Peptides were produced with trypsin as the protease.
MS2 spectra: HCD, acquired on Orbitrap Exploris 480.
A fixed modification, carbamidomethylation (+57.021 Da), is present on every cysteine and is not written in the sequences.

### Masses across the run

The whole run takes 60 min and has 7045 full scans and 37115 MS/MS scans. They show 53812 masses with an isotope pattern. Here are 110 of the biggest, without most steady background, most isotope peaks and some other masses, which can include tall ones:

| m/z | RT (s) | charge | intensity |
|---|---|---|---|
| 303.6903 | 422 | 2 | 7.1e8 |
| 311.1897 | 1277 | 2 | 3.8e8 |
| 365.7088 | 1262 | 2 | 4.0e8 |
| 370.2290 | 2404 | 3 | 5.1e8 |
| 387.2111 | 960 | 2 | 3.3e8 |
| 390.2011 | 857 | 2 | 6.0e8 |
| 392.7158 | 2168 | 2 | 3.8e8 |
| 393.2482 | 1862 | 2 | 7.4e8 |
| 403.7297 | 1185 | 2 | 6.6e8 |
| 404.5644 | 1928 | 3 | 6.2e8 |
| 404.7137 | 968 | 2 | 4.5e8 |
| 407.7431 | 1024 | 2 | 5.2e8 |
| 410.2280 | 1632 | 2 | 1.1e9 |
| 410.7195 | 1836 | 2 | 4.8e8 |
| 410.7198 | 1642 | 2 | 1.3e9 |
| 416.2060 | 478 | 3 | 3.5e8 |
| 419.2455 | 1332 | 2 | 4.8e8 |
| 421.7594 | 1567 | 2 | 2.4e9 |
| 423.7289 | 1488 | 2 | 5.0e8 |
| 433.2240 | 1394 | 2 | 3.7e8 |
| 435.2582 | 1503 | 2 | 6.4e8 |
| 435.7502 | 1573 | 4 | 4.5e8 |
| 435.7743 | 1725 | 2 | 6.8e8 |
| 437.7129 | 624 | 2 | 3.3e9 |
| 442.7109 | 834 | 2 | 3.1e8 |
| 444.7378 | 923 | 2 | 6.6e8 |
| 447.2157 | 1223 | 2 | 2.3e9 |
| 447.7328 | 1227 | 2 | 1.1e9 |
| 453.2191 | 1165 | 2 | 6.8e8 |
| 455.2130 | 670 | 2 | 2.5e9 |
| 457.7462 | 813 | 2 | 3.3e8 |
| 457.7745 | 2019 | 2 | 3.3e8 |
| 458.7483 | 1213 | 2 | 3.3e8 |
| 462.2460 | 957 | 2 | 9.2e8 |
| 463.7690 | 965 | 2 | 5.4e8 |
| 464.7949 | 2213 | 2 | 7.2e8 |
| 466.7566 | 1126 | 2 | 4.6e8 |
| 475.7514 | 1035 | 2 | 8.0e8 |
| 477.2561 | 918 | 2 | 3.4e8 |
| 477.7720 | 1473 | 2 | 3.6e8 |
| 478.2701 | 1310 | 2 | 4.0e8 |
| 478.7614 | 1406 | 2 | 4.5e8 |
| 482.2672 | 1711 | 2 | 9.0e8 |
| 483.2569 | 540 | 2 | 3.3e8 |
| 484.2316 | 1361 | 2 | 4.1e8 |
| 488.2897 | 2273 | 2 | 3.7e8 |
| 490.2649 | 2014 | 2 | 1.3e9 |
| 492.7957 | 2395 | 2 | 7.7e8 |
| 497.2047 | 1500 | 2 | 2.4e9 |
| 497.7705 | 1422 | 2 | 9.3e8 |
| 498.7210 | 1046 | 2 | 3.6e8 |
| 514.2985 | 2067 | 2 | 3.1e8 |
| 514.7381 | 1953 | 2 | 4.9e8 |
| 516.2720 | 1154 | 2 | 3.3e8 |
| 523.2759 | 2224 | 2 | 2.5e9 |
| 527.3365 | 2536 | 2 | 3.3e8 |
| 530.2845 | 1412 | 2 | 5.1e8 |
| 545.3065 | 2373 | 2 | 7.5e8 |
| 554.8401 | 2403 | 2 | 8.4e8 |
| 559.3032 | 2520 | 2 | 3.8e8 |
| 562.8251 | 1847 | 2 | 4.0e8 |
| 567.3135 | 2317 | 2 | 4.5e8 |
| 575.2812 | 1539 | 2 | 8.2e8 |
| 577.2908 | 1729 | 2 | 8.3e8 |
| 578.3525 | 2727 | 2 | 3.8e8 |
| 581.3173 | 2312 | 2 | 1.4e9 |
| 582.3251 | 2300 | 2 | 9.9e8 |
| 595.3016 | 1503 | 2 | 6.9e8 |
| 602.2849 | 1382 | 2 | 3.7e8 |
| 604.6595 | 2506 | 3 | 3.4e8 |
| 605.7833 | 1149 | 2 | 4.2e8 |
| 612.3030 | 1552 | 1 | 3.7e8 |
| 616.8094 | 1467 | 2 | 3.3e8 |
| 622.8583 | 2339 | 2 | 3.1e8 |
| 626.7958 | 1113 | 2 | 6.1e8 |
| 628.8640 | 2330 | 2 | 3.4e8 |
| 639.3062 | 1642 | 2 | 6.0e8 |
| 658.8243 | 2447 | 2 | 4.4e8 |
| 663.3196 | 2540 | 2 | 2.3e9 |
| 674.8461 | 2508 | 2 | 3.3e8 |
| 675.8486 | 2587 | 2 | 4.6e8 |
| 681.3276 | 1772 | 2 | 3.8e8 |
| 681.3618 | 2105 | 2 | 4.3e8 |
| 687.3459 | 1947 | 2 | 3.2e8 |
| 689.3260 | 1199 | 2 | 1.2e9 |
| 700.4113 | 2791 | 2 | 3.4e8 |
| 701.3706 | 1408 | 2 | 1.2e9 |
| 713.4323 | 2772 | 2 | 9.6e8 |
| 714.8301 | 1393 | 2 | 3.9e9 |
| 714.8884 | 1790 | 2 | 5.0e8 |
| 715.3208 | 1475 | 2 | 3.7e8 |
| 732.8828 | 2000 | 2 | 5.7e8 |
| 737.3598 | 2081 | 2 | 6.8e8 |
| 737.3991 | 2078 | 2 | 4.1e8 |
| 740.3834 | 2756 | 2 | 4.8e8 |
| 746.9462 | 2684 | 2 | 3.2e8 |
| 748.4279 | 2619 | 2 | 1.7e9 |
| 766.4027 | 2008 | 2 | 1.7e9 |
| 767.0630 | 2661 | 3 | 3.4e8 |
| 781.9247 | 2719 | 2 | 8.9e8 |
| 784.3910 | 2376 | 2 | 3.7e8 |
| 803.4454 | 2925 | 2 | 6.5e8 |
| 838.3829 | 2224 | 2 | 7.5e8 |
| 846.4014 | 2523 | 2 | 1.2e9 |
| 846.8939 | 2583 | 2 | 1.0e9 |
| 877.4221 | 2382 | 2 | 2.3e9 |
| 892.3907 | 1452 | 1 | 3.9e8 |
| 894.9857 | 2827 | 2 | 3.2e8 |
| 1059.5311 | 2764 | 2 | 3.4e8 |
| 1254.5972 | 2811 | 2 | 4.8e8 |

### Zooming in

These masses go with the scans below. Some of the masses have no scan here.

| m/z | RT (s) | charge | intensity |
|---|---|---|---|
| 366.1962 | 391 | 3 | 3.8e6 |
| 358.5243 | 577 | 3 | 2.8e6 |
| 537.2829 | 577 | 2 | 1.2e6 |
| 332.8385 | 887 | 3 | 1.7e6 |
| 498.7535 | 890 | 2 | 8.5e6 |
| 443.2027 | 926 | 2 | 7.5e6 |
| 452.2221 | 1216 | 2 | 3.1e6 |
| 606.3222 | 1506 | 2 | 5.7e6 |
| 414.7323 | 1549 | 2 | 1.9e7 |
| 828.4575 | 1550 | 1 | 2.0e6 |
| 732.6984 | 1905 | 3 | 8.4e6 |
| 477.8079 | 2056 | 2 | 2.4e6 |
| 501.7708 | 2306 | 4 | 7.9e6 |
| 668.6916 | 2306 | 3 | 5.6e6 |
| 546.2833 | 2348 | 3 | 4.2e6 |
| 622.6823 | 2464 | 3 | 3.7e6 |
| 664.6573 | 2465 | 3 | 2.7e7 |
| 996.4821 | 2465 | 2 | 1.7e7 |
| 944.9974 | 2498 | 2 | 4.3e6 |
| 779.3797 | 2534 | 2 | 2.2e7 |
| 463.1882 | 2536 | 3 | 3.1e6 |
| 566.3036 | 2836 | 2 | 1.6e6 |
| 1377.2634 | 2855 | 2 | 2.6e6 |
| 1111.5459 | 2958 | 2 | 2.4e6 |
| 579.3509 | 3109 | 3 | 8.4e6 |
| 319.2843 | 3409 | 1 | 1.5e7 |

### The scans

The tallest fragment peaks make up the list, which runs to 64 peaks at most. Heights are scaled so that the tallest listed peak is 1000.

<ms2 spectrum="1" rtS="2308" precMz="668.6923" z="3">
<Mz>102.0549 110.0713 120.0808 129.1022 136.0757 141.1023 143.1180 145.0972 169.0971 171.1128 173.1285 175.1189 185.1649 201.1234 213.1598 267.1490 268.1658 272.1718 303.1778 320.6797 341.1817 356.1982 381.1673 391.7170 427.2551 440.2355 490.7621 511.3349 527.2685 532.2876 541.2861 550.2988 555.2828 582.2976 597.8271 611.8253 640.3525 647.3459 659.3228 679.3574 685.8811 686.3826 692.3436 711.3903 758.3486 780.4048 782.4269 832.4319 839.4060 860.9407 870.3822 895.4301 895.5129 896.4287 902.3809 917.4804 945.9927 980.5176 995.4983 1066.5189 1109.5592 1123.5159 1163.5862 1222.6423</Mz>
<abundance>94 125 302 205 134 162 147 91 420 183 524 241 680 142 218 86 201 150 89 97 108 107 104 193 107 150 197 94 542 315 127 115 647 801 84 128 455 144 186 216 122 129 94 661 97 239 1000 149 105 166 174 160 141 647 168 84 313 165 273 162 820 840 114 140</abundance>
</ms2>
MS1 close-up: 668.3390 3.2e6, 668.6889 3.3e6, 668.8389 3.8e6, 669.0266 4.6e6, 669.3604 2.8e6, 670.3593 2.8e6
Match: LGIARPEQDEIAALSHQR
Posterior probability: 0.99
Also possible: none found
Matched peaks: 102.05 E immonium, 110.07 H immonium, 143.12 a2, 171.11 b2, 173.13 int(LS-CO), 175.12 y1, 201.12 int(LS), 303.18 y2, 320.68 y5 2+, 356.20 y6 2+, 391.72 y7 2+, 440.24 y3, 490.76 b9 2+, 511.33 b5, 527.27 y4, 555.28 b10 2+, 611.83 b11 2+, 640.35 y5, 647.35 b12 2+, 711.39 y6, 782.43 y7, 860.94 y15 2+, 895.51 y8, 917.48 y16 2+, 945.99 y17 2+, 980.52 b9, 1109.56 b10, 1222.64 b11

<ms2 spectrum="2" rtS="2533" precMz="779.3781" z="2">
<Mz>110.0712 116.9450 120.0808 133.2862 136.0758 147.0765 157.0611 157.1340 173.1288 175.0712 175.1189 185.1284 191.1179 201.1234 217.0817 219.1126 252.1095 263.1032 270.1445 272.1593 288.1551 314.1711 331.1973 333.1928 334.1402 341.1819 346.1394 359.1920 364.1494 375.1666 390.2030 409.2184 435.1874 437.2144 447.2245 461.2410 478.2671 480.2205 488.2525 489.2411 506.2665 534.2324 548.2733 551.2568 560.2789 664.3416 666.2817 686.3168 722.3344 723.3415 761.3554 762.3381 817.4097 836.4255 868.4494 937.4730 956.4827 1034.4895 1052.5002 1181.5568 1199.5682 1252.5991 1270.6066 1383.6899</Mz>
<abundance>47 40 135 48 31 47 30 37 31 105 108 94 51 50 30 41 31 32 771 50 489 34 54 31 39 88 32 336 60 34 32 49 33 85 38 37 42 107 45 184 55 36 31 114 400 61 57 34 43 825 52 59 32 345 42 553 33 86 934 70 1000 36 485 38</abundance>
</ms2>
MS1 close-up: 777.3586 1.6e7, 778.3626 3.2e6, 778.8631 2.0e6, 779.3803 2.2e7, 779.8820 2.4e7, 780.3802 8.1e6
Match: SSLAFDTLYAEGQR
Posterior probability: 0.99
Also possible: none found
Matched peaks: 120.08 F immonium, 136.08 Y immonium, 147.08 a2, 157.06 b2-H2O, 157.13 int(LA-CO), 173.13 int(SL-CO), 175.07 b2, 175.12 y1, 185.13 int(LA), 191.12 int(AF-CO), 201.12 int(SL), 217.08 int(DT), 219.11 int(AF), 263.10 int(FD), 270.14 b3-H2O, 272.16 int(SLA), 288.16 b3, 331.20 a4, 334.14 int(AFD), 341.18 b4-H2O, 346.14 int(FDT-H2O), 359.19 b4, 364.15 int(FDT), 435.19 int(AFDT), 447.22 int(LAFD), 488.25 b5-H2O, 489.24 y4, 560.28 y5, 722.33 b7, 723.34 y6, 817.41 b8-H2O, 836.43 y7, 937.47 y8, 1034.49 y9-H2O, 1052.50 y9, 1181.56 y10-H2O, 1199.57 y10, 1252.60 y11-H2O, 1270.61 y11, 1383.69 y12

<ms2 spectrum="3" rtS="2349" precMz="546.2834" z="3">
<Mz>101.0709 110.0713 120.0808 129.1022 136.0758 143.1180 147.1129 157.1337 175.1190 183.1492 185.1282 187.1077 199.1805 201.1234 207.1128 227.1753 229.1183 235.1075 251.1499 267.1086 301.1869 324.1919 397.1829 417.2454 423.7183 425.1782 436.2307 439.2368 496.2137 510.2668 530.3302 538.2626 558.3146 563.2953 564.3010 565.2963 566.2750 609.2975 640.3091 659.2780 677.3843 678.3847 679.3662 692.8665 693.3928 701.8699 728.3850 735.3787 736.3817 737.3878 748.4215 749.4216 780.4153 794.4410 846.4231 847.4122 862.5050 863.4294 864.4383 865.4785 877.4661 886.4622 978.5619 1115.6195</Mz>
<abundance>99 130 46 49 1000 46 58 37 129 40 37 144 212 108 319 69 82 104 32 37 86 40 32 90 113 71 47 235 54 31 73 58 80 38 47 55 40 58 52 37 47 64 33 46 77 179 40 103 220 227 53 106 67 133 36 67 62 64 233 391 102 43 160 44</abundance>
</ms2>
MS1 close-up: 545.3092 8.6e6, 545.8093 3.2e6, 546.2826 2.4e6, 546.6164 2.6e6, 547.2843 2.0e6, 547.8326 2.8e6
Match: YAGTEHIATYIIER
Posterior probability: 0.99
Also possible: none found
Matched peaks: 110.07 H immonium, 136.08 Y immonium, 157.13 int(IA-CO), 175.12 y1, 185.13 int(IA), 199.18 int(II-CO), 207.11 a2, 227.18 int(II), 235.11 b2, 251.15 int(HI), 267.11 int(EH), 417.25 y3, 425.18 int(GTEH), 530.33 y4, 558.31 y9 2+, 659.28 b6, 692.87 y12-H2O 2+, 693.39 y5, 701.87 y12 2+, 728.39 y13-H2O 2+, 737.39 y13 2+, 794.44 y6, 865.48 y7, 978.56 y8, 1115.62 y9

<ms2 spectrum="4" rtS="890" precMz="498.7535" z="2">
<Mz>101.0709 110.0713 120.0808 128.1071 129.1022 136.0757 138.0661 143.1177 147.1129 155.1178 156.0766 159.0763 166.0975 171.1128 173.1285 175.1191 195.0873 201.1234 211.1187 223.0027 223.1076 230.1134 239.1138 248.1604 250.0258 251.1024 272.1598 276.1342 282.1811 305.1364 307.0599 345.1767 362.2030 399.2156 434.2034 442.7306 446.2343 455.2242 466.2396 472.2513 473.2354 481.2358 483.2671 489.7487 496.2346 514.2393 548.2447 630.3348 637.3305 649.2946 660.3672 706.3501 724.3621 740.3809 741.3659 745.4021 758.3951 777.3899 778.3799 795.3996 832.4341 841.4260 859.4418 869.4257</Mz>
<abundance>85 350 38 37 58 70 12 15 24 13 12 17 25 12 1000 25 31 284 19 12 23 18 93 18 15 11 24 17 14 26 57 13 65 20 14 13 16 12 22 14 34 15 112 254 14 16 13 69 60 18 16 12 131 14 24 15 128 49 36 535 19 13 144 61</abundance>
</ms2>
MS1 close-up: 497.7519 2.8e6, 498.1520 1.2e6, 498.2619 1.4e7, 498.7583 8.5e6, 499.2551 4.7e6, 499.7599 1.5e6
Match: HTQFPGPGR
Posterior probability: 0.99
Also possible: none found
Matched peaks: 101.07 Q immonium, 110.07 H immonium, 120.08 F immonium, 175.12 y1, 211.12 a2, 239.11 b2, 466.24 y5-NH3, 483.27 y5, 489.75 precursor-H2O 2+, 496.23 b4-H2O, 514.24 b4, 630.33 y6, 741.37 y7-NH3, 758.40 y7, 841.43 y8-H2O, 859.44 y8

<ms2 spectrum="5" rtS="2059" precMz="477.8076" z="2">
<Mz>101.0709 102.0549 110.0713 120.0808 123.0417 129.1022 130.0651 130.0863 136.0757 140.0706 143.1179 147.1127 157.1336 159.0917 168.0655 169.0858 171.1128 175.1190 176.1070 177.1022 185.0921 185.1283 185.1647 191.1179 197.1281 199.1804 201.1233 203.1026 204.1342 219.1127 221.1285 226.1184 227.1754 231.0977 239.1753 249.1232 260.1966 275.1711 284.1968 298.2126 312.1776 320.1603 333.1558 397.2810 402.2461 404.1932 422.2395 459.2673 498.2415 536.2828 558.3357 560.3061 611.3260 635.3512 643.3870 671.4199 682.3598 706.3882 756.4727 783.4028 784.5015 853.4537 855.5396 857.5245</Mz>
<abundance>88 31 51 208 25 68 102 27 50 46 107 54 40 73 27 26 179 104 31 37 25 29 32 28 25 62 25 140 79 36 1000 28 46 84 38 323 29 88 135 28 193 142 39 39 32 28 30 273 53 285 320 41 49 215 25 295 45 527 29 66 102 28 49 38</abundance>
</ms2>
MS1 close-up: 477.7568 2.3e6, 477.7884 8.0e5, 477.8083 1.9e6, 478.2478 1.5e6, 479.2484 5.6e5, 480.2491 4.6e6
Match: VAILVGGAVR
Posterior probability: 0.99
Also possible: none found
Matched peaks: 143.12 a2, 171.11 b2, 175.12 y1, 284.20 b3, 298.21 int(AIL), 397.28 b4, 402.25 y4, 459.27 y5, 558.34 y6, 671.42 y7, 784.50 y8, 855.54 y9
Likely interfering peptide: TFAVGGFAGK (2+, m/z 477.76): 147.11 y1, 204.13 y2, 249.12 b2, 275.17 y3, 320.16 b3, 422.24 y4, 536.28 y6, 635.35 y7, 706.39 y8, 853.45 y9

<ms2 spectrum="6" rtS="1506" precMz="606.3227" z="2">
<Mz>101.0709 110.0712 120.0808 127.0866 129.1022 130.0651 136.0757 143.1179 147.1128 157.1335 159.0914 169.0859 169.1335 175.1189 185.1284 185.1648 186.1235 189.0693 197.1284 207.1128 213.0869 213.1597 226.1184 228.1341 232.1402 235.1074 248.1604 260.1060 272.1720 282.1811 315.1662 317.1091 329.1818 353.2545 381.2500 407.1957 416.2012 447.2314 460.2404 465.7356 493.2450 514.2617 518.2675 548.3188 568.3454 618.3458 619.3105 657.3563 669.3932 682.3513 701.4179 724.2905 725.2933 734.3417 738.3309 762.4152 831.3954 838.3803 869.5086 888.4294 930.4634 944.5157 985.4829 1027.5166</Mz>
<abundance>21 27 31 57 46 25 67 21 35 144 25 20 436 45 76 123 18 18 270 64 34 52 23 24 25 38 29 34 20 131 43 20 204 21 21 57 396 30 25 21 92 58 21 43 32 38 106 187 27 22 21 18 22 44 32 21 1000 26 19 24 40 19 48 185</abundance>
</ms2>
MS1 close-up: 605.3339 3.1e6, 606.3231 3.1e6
Match: ALPVPDTAGQSR
Posterior probability: 0.99
Also possible: none found
Matched peaks: 101.07 Q immonium, 157.13 a2, 169.13 int(PV-CO), 175.12 y1, 185.13 b2, 197.13 int(PV), 213.09 int(PD), 282.18 b3, 353.25 a4, 381.25 b4, 407.20 y8-H2O 2+, 416.20 y8 2+, 447.23 y4, 465.74 y9 2+, 514.26 y10 2+, 518.27 y5, 619.31 y6, 734.34 y7, 831.40 y8, 930.46 y9, 1027.52 y10

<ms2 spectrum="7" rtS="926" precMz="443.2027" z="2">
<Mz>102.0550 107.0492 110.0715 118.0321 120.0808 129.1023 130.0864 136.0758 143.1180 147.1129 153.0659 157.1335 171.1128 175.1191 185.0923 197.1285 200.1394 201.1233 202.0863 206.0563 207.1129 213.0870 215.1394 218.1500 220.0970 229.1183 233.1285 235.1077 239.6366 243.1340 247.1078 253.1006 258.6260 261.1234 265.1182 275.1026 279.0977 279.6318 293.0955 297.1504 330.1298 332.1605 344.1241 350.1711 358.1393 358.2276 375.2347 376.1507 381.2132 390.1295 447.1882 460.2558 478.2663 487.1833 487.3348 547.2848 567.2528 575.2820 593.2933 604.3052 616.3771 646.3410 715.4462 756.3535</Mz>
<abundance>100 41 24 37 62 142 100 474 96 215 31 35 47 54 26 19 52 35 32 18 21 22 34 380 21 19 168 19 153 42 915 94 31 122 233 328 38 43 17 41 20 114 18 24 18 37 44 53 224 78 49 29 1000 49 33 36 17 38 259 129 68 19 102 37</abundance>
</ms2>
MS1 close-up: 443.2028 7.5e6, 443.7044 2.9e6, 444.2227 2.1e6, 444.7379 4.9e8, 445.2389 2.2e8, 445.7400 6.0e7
Match: EYDPYAK
Posterior probability: 0.99
Also possible: none found
Matched peaks: 102.06 a1, 129.10 y1-H2O, 130.09 y1-NH3, 136.08 Y immonium, 147.11 y1, 185.09 int(DP-CO), 200.14 y2-H2O, 201.12 y2-NH3, 207.11 int(YA-CO), 213.09 int(DP), 218.15 y2, 233.13 int(PY-CO), 235.11 int(YA), 239.64 y4 2+, 261.12 int(PY), 265.12 a2, 275.10 b2-H2O, 279.10 int(YD), 297.15 y5 2+, 332.16 int(PYA), 376.15 int(YDP), 381.21 y3, 390.13 b3-H2O, 447.19 int(DPYA), 460.26 y4-H2O, 478.27 y4, 487.18 b4-H2O, 575.28 y5-H2O, 593.29 y5, 756.35 y6

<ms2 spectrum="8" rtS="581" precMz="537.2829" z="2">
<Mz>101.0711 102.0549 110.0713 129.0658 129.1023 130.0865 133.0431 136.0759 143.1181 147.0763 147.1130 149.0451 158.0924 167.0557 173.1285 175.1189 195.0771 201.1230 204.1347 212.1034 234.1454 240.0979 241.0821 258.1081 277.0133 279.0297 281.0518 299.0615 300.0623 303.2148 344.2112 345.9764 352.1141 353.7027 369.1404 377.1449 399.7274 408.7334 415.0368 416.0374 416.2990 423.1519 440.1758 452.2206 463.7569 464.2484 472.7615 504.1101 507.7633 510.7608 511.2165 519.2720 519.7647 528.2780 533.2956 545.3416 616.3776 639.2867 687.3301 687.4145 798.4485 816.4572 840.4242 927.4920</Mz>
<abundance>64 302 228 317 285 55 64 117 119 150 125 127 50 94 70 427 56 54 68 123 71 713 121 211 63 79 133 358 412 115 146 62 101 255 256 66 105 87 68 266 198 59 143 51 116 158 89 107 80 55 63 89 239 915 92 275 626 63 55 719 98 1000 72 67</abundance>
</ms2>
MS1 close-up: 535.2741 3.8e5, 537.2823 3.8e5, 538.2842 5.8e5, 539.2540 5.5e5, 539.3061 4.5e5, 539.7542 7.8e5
Match: EQEAAELKR
Posterior probability: 0.99
Also possible: none found
Matched peaks: 101.07 Q immonium, 102.05 a1, 158.09 y1-NH3, 175.12 y1, 240.10 b2-H2O, 241.08 b2-NH3, 258.11 b2, 303.21 y2, 344.21 y6 2+, 369.14 b3-H2O, 399.73 y7-H2O 2+, 408.73 y7 2+, 416.30 y3, 440.18 b4-H2O, 463.76 y8-H2O 2+, 464.25 y8-NH3 2+, 472.76 y8 2+, 511.22 b5-H2O, 528.28 precursor-H2O 2+, 545.34 y4, 616.38 y5, 687.41 y6, 798.45 y7-H2O, 816.46 y7, 927.49 y8-NH3

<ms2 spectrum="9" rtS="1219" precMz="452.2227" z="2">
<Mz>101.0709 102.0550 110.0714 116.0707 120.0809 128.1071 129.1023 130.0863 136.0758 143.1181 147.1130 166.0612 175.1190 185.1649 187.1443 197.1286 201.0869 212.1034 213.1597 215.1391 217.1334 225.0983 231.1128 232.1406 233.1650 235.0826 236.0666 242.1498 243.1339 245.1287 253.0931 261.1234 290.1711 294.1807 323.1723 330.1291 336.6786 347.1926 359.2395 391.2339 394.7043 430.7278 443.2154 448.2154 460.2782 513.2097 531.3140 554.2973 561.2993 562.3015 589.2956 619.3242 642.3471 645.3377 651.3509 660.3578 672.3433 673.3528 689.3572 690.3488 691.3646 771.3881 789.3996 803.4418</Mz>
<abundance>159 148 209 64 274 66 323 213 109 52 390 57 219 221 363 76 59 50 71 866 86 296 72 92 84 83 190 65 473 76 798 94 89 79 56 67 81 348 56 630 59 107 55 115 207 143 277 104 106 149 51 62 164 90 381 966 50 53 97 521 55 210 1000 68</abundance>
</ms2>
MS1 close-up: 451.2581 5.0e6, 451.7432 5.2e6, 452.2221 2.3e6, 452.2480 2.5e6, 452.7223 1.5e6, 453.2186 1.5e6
Match: DHPYPFK
Posterior probability: 0.99
Also possible: none found
Matched peaks: 110.07 H immonium, 120.08 F immonium, 129.10 y1-H2O, 130.09 y1-NH3, 136.08 Y immonium, 147.11 y1, 225.10 a2, 235.08 b2-H2O, 253.09 b2, 294.18 y2, 391.23 y3, 394.70 y6 2+, 443.22 precursor-H2O 2+, 513.21 b4, 554.30 y4, 651.35 y5, 771.39 y6-NH3

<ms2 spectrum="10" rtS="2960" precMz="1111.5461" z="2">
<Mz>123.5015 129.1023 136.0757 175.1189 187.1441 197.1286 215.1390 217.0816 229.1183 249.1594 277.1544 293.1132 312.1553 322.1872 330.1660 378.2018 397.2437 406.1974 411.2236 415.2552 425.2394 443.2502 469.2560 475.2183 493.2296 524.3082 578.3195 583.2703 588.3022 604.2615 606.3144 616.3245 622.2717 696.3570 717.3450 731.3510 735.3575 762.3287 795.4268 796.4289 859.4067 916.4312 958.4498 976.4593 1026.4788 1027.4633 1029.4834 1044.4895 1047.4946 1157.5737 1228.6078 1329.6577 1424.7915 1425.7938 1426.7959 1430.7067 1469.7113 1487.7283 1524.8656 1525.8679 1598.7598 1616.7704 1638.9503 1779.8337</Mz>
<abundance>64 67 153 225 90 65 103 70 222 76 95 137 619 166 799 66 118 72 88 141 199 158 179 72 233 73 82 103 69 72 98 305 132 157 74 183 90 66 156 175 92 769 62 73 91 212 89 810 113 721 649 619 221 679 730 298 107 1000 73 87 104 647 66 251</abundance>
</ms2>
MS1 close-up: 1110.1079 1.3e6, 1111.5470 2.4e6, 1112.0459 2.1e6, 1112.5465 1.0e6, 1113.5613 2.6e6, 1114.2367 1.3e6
Match: IDTLYEGTTAIQGQDFFFR
Posterior probability: 0.99
Also possible: none found
Matched peaks: 136.08 Y immonium, 175.12 y1, 187.14 int(TL-CO), 197.13 int(TL-H2O), 215.14 int(TL), 217.08 int(DT), 229.12 b2, 249.16 int(LY-CO), 277.15 int(LY), 293.11 int(YE), 312.16 b3-H2O, 322.19 y2, 330.17 b3, 378.20 int(TLY), 406.20 int(LYE), 415.26 a4, 425.24 b4-H2O, 443.25 b4, 469.26 y3, 493.23 int(DTLY), 578.32 a5, 588.30 b5-H2O, 606.31 b5, 616.32 y4, 717.35 b6-H2O, 731.35 y5, 735.36 b6, 859.41 y6, 916.43 y7, 976.46 b9-H2O, 1026.48 y8-H2O, 1027.46 y8-NH3, 1044.49 y8, 1047.49 b10-H2O, 1157.57 y9, 1228.61 y10, 1329.66 y11, 1430.71 y12, 1469.71 y13-H2O, 1487.73 y13, 1598.76 y14-H2O, 1616.77 y14, 1779.83 y15

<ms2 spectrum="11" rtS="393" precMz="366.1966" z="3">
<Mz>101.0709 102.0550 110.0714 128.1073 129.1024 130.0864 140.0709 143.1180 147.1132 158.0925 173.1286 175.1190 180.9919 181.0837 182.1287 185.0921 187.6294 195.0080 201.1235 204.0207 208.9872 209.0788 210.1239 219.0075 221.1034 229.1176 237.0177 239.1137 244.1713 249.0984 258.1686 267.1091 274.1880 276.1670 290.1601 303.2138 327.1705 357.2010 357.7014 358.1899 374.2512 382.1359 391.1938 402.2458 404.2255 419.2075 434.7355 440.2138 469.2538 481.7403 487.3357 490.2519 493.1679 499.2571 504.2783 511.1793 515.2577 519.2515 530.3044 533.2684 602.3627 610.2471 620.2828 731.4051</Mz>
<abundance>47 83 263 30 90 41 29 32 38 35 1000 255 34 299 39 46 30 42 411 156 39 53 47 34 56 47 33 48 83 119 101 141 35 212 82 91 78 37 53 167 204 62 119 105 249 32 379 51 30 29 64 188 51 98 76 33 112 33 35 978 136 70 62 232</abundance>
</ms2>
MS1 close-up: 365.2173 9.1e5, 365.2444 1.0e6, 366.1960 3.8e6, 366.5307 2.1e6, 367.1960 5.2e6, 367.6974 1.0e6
Match: VEHEDIAKR
Posterior probability: 0.99
Also possible: none found
Matched peaks: 102.06 E immonium, 110.07 H immonium, 158.09 y1-NH3, 175.12 y1, 187.63 y3 2+, 201.12 a2, 229.12 b2, 244.17 y4 2+, 290.16 y7 3+, 303.21 y2, 357.20 y6-H2O 2+, 374.25 y3, 382.14 int(HED), 434.74 y7 2+, 487.34 y4, 490.25 y8-H2O 2+, 499.26 y8 2+, 511.18 int(EHED), 602.36 y5, 610.25 b5, 731.41 y6

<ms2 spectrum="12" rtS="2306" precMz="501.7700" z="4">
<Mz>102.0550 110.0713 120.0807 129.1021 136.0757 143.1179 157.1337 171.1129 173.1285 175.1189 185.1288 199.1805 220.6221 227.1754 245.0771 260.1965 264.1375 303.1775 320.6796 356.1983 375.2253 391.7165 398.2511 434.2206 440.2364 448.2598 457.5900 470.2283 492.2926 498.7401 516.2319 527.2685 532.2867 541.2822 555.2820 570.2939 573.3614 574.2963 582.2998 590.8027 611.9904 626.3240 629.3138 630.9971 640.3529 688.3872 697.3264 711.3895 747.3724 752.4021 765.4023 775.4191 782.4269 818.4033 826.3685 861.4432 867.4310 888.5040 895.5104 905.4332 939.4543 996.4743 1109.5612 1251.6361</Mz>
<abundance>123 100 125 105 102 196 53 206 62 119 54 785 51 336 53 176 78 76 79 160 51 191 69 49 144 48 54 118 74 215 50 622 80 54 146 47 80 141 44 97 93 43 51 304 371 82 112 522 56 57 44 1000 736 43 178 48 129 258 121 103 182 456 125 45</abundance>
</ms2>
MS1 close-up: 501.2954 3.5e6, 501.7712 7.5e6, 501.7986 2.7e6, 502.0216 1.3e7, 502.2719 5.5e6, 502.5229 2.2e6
The same neutral mass as scan 1, at another charge and at about the same time. Shared peaks include scan 1's y4, y5, y5 2+, y6, y6 2+, y7, y7 2+ and y8.
Match: LGIARPEQDEIAALSHQR
Posterior probability: 0.99
Also possible: none found
Matched peaks: 102.06 E immonium, 110.07 H immonium, 143.12 a2, 157.13 int(IA-CO), 171.11 b2, 175.12 y1, 185.13 int(IA), 220.62 y3 2+, 245.08 int(DE), 264.14 y4 2+, 303.18 y2, 320.68 y5 2+, 356.20 y6 2+, 391.72 y7 2+, 398.25 int(GIAR), 440.24 y3, 448.26 y8 2+, 527.27 y4, 555.28 b10 2+, 570.29 y10 2+, 574.30 y15 3+, 611.99 y16 3+, 631.00 y17 3+, 640.35 y5, 711.39 y6, 747.37 y13 2+, 765.40 y7-NH3, 782.43 y7, 895.51 y8, 1109.56 b10

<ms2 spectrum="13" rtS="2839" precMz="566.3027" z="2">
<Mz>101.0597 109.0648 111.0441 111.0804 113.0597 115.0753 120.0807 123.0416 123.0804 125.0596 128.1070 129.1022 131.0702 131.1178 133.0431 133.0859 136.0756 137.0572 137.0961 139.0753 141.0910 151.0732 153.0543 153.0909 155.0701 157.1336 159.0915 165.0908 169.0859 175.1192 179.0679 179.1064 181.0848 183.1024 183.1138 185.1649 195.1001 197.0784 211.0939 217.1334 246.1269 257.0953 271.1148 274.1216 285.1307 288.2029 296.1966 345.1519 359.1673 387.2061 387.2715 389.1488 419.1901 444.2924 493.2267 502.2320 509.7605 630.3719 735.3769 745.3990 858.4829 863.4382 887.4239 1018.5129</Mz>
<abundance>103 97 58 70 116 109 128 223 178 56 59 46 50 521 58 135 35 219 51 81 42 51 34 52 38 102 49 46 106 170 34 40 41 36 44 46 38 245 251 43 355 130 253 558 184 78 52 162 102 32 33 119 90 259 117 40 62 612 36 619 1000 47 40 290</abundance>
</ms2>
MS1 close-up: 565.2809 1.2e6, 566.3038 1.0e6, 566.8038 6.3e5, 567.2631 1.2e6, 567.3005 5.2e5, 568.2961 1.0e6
Match: LCLDWGVLR
Posterior probability: 0.99
Also possible: none found
Matched peaks: 133.04 C(cam) immonium, 159.09 W immonium, 175.12 y1, 246.13 a2, 274.12 b2, 288.20 y2, 387.21 b3, 387.27 y3, 389.15 int(CLD), 444.29 y4, 502.23 b4, 509.76 y8 2+, 630.37 y5, 745.40 y6, 858.48 y7, 1018.51 y8

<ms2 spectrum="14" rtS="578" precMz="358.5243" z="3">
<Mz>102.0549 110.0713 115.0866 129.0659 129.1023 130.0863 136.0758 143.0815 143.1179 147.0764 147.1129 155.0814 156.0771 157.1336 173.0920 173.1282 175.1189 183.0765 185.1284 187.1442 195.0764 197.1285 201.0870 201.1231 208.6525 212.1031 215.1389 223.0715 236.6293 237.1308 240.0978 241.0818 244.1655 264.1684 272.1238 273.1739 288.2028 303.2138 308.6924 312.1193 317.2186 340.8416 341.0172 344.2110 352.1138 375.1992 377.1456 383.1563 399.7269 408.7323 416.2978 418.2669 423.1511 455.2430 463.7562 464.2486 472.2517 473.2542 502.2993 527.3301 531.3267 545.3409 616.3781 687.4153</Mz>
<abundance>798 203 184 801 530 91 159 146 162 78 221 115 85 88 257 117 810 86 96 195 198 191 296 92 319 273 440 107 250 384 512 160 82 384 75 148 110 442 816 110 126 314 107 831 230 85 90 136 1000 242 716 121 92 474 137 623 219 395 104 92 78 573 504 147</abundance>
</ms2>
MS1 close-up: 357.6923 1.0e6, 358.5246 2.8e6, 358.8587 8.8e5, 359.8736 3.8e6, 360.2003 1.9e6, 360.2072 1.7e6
Same neutral mass as scan 8, in a different charge state and at about the same time. The peaks in common include scan 8's y1, y2, y3, y4, y5, y6, y6 2+ and y7 2+.
Match: EQEAAELKR
Posterior probability: 0.99
Also possible: none found
Matched peaks: 102.05 a1, 115.09 int(AA-CO), 143.08 int(AA), 173.09 int(EA-CO), 175.12 y1, 183.08 int(EA-H2O), 201.09 int(EA), 208.65 y3 2+, 240.10 b2-H2O, 241.08 b2-NH3, 264.17 y4-H2O 2+, 272.12 int(EAA), 273.17 y4 2+, 303.21 y2, 308.69 y5 2+, 344.21 y6 2+, 399.73 y7-H2O 2+, 408.73 y7 2+, 416.30 y3, 463.76 y8-H2O 2+, 464.25 y8-NH3 2+, 527.33 y4-H2O, 545.34 y4, 616.38 y5, 687.42 y6

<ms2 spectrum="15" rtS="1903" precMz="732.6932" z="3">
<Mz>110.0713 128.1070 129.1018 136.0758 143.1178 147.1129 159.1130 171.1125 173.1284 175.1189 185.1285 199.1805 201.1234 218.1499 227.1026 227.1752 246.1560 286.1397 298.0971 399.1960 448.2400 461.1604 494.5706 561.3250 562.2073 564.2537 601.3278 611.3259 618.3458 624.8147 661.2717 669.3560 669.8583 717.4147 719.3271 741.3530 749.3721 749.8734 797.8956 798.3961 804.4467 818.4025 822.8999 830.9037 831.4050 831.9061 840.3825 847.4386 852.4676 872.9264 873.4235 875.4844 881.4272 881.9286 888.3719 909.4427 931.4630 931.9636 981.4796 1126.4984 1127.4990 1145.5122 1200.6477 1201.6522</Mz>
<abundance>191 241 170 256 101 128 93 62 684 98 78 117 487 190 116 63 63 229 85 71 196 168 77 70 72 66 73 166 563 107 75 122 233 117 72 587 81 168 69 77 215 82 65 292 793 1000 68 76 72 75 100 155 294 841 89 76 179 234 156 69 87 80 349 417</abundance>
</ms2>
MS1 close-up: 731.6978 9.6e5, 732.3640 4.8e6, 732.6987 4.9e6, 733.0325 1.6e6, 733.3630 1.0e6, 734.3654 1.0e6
Match: unknown

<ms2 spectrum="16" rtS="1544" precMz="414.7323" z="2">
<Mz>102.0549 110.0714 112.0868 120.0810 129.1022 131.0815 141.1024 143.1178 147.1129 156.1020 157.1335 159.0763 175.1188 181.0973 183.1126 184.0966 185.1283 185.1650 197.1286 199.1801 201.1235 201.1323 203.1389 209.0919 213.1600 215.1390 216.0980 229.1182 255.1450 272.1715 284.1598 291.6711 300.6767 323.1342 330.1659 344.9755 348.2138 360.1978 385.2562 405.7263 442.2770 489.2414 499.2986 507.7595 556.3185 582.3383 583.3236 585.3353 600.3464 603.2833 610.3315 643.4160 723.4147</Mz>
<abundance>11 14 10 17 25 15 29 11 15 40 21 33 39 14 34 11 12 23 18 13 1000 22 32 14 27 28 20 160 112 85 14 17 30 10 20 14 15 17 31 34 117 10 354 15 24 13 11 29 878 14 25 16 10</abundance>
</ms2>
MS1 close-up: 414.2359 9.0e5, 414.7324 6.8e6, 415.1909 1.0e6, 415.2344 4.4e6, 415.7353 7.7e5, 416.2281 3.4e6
Match: DITGGLPR
Posterior probability: 0.90
Also possible: none found
Matched peaks: 112.09 R-NH3 immonium, 131.08 int(TG-CO), 159.08 int(TG), 175.12 y1, 197.13 int(IT-H2O), 201.12 a2, 215.14 int(IT), 216.10 int(TGG), 229.12 b2, 255.15 y2-NH3, 272.17 y2, 291.67 y6-H2O 2+, 300.68 y6 2+, 330.17 b3, 348.21 y7-H2O 2+, 385.26 y3, 405.73 precursor-H2O 2+, 442.28 y4, 499.30 y5, 582.34 y6-H2O, 583.32 y6-NH3, 600.35 y6

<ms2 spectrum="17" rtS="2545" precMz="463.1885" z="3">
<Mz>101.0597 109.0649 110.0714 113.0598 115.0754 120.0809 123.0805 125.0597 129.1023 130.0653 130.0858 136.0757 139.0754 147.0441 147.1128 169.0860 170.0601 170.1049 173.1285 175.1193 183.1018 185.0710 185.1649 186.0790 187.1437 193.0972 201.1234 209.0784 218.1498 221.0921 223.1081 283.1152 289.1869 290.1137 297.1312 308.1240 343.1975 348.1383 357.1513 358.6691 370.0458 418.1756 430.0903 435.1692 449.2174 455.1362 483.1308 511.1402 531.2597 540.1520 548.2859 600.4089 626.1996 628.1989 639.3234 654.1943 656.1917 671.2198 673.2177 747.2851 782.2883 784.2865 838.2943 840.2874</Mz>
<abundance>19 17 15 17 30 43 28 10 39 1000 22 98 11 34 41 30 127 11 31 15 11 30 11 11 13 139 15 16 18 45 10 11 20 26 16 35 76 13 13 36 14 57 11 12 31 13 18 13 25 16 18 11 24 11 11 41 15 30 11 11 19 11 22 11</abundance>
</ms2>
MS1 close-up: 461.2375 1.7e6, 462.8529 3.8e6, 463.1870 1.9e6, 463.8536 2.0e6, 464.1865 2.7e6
Match: no peptide assigned

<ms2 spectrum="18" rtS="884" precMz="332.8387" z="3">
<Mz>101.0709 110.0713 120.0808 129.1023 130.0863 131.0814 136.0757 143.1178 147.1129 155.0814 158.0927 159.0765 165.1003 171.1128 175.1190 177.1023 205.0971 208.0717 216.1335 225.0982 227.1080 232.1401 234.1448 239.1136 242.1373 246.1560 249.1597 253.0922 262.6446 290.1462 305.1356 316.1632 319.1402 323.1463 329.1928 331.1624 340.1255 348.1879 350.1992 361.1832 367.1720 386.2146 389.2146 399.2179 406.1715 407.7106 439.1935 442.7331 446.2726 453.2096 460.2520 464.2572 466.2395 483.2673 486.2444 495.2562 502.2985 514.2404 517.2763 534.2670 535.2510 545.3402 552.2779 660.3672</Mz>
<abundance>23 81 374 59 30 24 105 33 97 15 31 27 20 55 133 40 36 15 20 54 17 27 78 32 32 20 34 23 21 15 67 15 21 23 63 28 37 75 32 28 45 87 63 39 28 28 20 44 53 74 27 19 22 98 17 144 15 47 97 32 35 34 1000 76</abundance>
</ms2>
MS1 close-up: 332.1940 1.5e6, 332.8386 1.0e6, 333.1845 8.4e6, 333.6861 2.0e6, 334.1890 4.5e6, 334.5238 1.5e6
The same neutral mass as scan 4, in a different charge state and at about the same time. Recurring here: that scan's b2, b4, y1 and y5.
Match: HTQFPGPGR
Posterior probability: 0.99
Also possible: none found
Matched peaks: 101.07 Q immonium, 110.07 H immonium, 120.08 F immonium, 158.09 y1-NH3, 165.10 y3 2+, 175.12 y1, 232.14 y2, 239.11 b2, 242.14 y5 2+, 329.19 y3, 367.17 b3, 386.21 y4, 466.24 y5-NH3, 483.27 y5, 486.24 a4, 514.24 b4

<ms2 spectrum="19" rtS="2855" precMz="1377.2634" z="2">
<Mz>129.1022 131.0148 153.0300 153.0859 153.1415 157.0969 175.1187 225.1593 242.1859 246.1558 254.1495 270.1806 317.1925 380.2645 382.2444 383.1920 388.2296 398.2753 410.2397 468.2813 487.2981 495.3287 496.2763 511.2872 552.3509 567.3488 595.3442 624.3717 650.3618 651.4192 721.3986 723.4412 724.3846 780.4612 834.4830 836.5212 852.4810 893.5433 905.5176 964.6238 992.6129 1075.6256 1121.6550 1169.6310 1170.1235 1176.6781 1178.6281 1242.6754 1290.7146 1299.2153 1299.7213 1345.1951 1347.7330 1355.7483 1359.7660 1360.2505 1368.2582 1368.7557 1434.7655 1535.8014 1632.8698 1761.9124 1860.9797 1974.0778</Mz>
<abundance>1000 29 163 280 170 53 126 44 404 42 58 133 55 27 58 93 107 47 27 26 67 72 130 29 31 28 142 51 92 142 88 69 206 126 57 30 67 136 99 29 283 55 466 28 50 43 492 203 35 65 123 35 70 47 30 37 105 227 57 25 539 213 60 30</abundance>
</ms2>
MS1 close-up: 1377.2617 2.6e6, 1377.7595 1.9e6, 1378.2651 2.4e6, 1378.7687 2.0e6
Match: GVLKPGVELVEPTSGNTGIALAYVAAAR
Posterior probability: 0.99
Also possible: none found
Matched peaks: 129.10 a2, 157.10 b2, 175.12 y1, 242.19 a3, 246.16 y2, 254.15 int(PGV), 270.18 b3, 317.19 y3, 380.26 b4-H2O, 382.24 int(KPGV), 383.19 int(PGVE), 388.23 y4, 398.28 b4, 487.30 y5, 495.33 b5, 496.28 int(PGVEL), 552.35 b6, 595.34 int(PGVELV), 650.36 y6, 651.42 b7, 721.40 y7, 780.46 b8, 834.48 y8, 893.54 b9, 905.52 y9, 964.62 a10, 992.61 b10, 1075.63 y11, 1121.66 b11, 1169.63 y24-H2O 2+, 1170.12 y24-NH3 2+, 1176.68 y12, 1178.63 y24 2+, 1242.68 y25 2+, 1290.71 y13, 1299.22 y26 2+, 1299.72 y26 2+ M+1, 1347.73 y14, 1368.26 precursor-H2O 2+, 1368.76 precursor-NH3 2+, 1434.77 y15, 1632.87 y17, 1761.91 y18, 1860.98 y19, 1974.08 y20

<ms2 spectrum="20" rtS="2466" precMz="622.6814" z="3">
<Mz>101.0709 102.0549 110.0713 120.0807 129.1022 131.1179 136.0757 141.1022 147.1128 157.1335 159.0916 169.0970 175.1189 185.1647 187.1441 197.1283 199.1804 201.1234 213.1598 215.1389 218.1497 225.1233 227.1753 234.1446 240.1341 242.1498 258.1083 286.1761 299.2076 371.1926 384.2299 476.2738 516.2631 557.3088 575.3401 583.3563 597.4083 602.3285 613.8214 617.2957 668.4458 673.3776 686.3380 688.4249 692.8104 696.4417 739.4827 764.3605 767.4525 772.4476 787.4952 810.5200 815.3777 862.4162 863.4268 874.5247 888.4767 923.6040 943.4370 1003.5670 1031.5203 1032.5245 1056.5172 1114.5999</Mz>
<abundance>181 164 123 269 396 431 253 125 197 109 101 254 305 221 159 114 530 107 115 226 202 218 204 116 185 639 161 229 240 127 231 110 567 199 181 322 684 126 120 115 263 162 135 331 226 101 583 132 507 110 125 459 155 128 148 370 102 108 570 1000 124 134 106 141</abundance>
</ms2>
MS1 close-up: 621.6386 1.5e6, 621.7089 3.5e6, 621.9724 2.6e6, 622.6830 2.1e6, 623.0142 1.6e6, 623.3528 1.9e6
Match: KAEIDEEQLAAAPVIIR
Posterior probability: 0.99
Also possible: none found
Matched peaks: 101.07 Q immonium, 102.05 E immonium, 175.12 y1, 240.13 int(AAP), 299.21 y5 2+, 371.19 int(EQL), 597.41 y5, 668.45 y6, 686.34 b6, 739.48 y7, 810.52 y8, 815.38 b7, 923.60 y9, 943.44 b8, 1056.52 b9

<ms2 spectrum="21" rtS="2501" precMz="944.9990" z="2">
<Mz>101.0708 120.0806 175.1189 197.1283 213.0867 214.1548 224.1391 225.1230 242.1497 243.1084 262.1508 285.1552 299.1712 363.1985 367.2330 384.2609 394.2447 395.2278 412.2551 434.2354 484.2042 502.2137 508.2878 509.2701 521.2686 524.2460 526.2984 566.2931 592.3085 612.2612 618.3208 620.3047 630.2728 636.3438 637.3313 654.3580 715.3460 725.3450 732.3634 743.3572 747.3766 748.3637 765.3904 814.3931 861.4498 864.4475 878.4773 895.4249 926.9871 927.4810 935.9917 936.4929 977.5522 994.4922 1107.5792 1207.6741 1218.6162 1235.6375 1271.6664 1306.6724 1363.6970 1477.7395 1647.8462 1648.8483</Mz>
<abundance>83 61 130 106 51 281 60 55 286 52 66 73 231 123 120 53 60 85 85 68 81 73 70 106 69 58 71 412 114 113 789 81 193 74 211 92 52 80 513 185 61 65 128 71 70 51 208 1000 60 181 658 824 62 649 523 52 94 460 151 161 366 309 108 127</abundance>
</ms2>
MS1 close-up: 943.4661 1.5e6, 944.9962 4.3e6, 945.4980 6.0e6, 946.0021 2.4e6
Match: QLGLNGAQLVYNPSATSR
Posterior probability: 0.99
Also possible: none found
Matched peaks: 101.07 a1, 175.12 y1, 214.15 a2, 224.14 b2-H2O, 225.12 b2-NH3, 242.15 b2, 243.11 int(NGA), 262.15 y2, 285.16 int(GLN), 299.17 b3, 363.20 y3, 384.26 a4, 394.24 b4-H2O, 395.23 b4-NH3, 412.26 b4, 434.24 y4, 508.29 b5-H2O, 509.27 b5-NH3, 521.27 y5, 526.30 b5, 566.29 b6-NH3, 618.32 y6, 636.34 b7-H2O, 637.33 b7-NH3, 654.36 b7, 732.36 y7, 765.39 b8-NH3, 878.48 b9-NH3, 895.42 y8, 935.99 precursor-H2O 2+, 936.49 precursor-H2O 2+ M+1, 994.49 y9, 1107.58 y10, 1218.62 y11-NH3, 1235.64 y11, 1271.67 b12, 1306.67 y12, 1363.70 y13, 1477.74 y14, 1647.85 y16, 1648.85 y16 M+1

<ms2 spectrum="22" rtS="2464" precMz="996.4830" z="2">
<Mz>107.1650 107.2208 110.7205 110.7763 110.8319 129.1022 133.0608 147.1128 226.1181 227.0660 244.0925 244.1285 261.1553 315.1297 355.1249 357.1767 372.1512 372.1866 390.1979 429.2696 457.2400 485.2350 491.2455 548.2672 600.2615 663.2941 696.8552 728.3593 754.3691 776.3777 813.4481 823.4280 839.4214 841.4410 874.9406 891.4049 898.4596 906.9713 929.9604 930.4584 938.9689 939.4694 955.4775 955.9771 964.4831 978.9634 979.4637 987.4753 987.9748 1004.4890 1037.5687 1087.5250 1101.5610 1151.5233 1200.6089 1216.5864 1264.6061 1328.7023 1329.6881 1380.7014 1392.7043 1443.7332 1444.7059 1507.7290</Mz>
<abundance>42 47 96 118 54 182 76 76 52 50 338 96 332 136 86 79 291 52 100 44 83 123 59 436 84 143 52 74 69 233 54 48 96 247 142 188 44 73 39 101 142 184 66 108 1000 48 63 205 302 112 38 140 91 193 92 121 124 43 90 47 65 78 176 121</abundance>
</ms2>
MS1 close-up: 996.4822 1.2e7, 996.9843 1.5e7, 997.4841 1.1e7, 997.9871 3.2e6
Match: DQAGIDKIM(ox)IDLDGTENK
Posterior probability: 0.99
Also possible: none found
Matched peaks: 129.10 y1-H2O, 147.11 y1, 227.07 b2-NH3, 244.09 b2, 244.13 y2-NH3, 261.16 y2, 315.13 b3, 355.12 b4-NH3, 357.18 int(AGID), 372.15 b4, 372.19 y3-H2O, 390.20 y3, 457.24 a5, 485.24 b5, 491.25 y4, 548.27 y5, 600.26 b6, 663.29 y6, 696.86 y12 2+, 728.36 b7, 754.37 y13 2+, 776.38 y7, 813.45 a8, 823.43 b8-H2O, 839.42 y15 2+, 841.44 b8, 874.94 y16 2+, 891.40 y8, 906.97 y17-CH4SO 2+, 929.96 y17-H2O 2+, 930.46 y17-NH3 2+, 938.97 y17 2+, 939.47 y17 2+ M+1, 964.48 precursor-CH4SO 2+, 987.48 precursor-H2O 2+, 987.97 precursor-NH3 2+, 1004.49 y9, 1037.57 b10-CH4SO, 1087.53 y10-CH4SO, 1101.56 b10, 1151.52 y10, 1200.61 y11-CH4SO, 1216.59 b11, 1264.61 y11, 1328.70 y12-CH4SO, 1380.70 b13-CH4SO, 1392.70 y12, 1443.73 y13-CH4SO, 1444.71 b13, 1507.73 y13

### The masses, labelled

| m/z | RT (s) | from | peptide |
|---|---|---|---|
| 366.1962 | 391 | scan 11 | VEHEDIAKR |
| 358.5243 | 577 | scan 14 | EQEAAELKR |
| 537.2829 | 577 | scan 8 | EQEAAELKR |
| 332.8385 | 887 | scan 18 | HTQFPGPGR |
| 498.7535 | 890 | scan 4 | HTQFPGPGR |
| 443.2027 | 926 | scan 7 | EYDPYAK |
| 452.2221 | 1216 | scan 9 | DHPYPFK |
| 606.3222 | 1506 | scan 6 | ALPVPDTAGQSR |
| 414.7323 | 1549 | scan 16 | DITGGLPR |
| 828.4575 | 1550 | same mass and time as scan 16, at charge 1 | DITGGLPR |
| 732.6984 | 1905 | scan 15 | unknown |
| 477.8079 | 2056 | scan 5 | VAILVGGAVR |
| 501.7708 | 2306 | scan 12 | LGIARPEQDEIAALSHQR |
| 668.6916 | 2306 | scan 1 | LGIARPEQDEIAALSHQR |
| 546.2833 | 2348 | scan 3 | YAGTEHIATYIIER |
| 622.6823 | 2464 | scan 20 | KAEIDEEQLAAAPVIIR |
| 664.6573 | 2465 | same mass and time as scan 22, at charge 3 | DQAGIDKIM(ox)IDLDGTENK |
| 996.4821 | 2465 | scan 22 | DQAGIDKIM(ox)IDLDGTENK |
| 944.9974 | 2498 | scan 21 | QLGLNGAQLVYNPSATSR |
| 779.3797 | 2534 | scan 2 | SSLAFDTLYAEGQR |
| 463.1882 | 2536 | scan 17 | unknown |
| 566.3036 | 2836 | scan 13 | LCLDWGVLR |
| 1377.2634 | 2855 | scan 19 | GVLKPGVELVEPTSGNTGIALAYVAAAR |
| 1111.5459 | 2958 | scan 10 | IDTLYEGTTAIQGQDFFFR |
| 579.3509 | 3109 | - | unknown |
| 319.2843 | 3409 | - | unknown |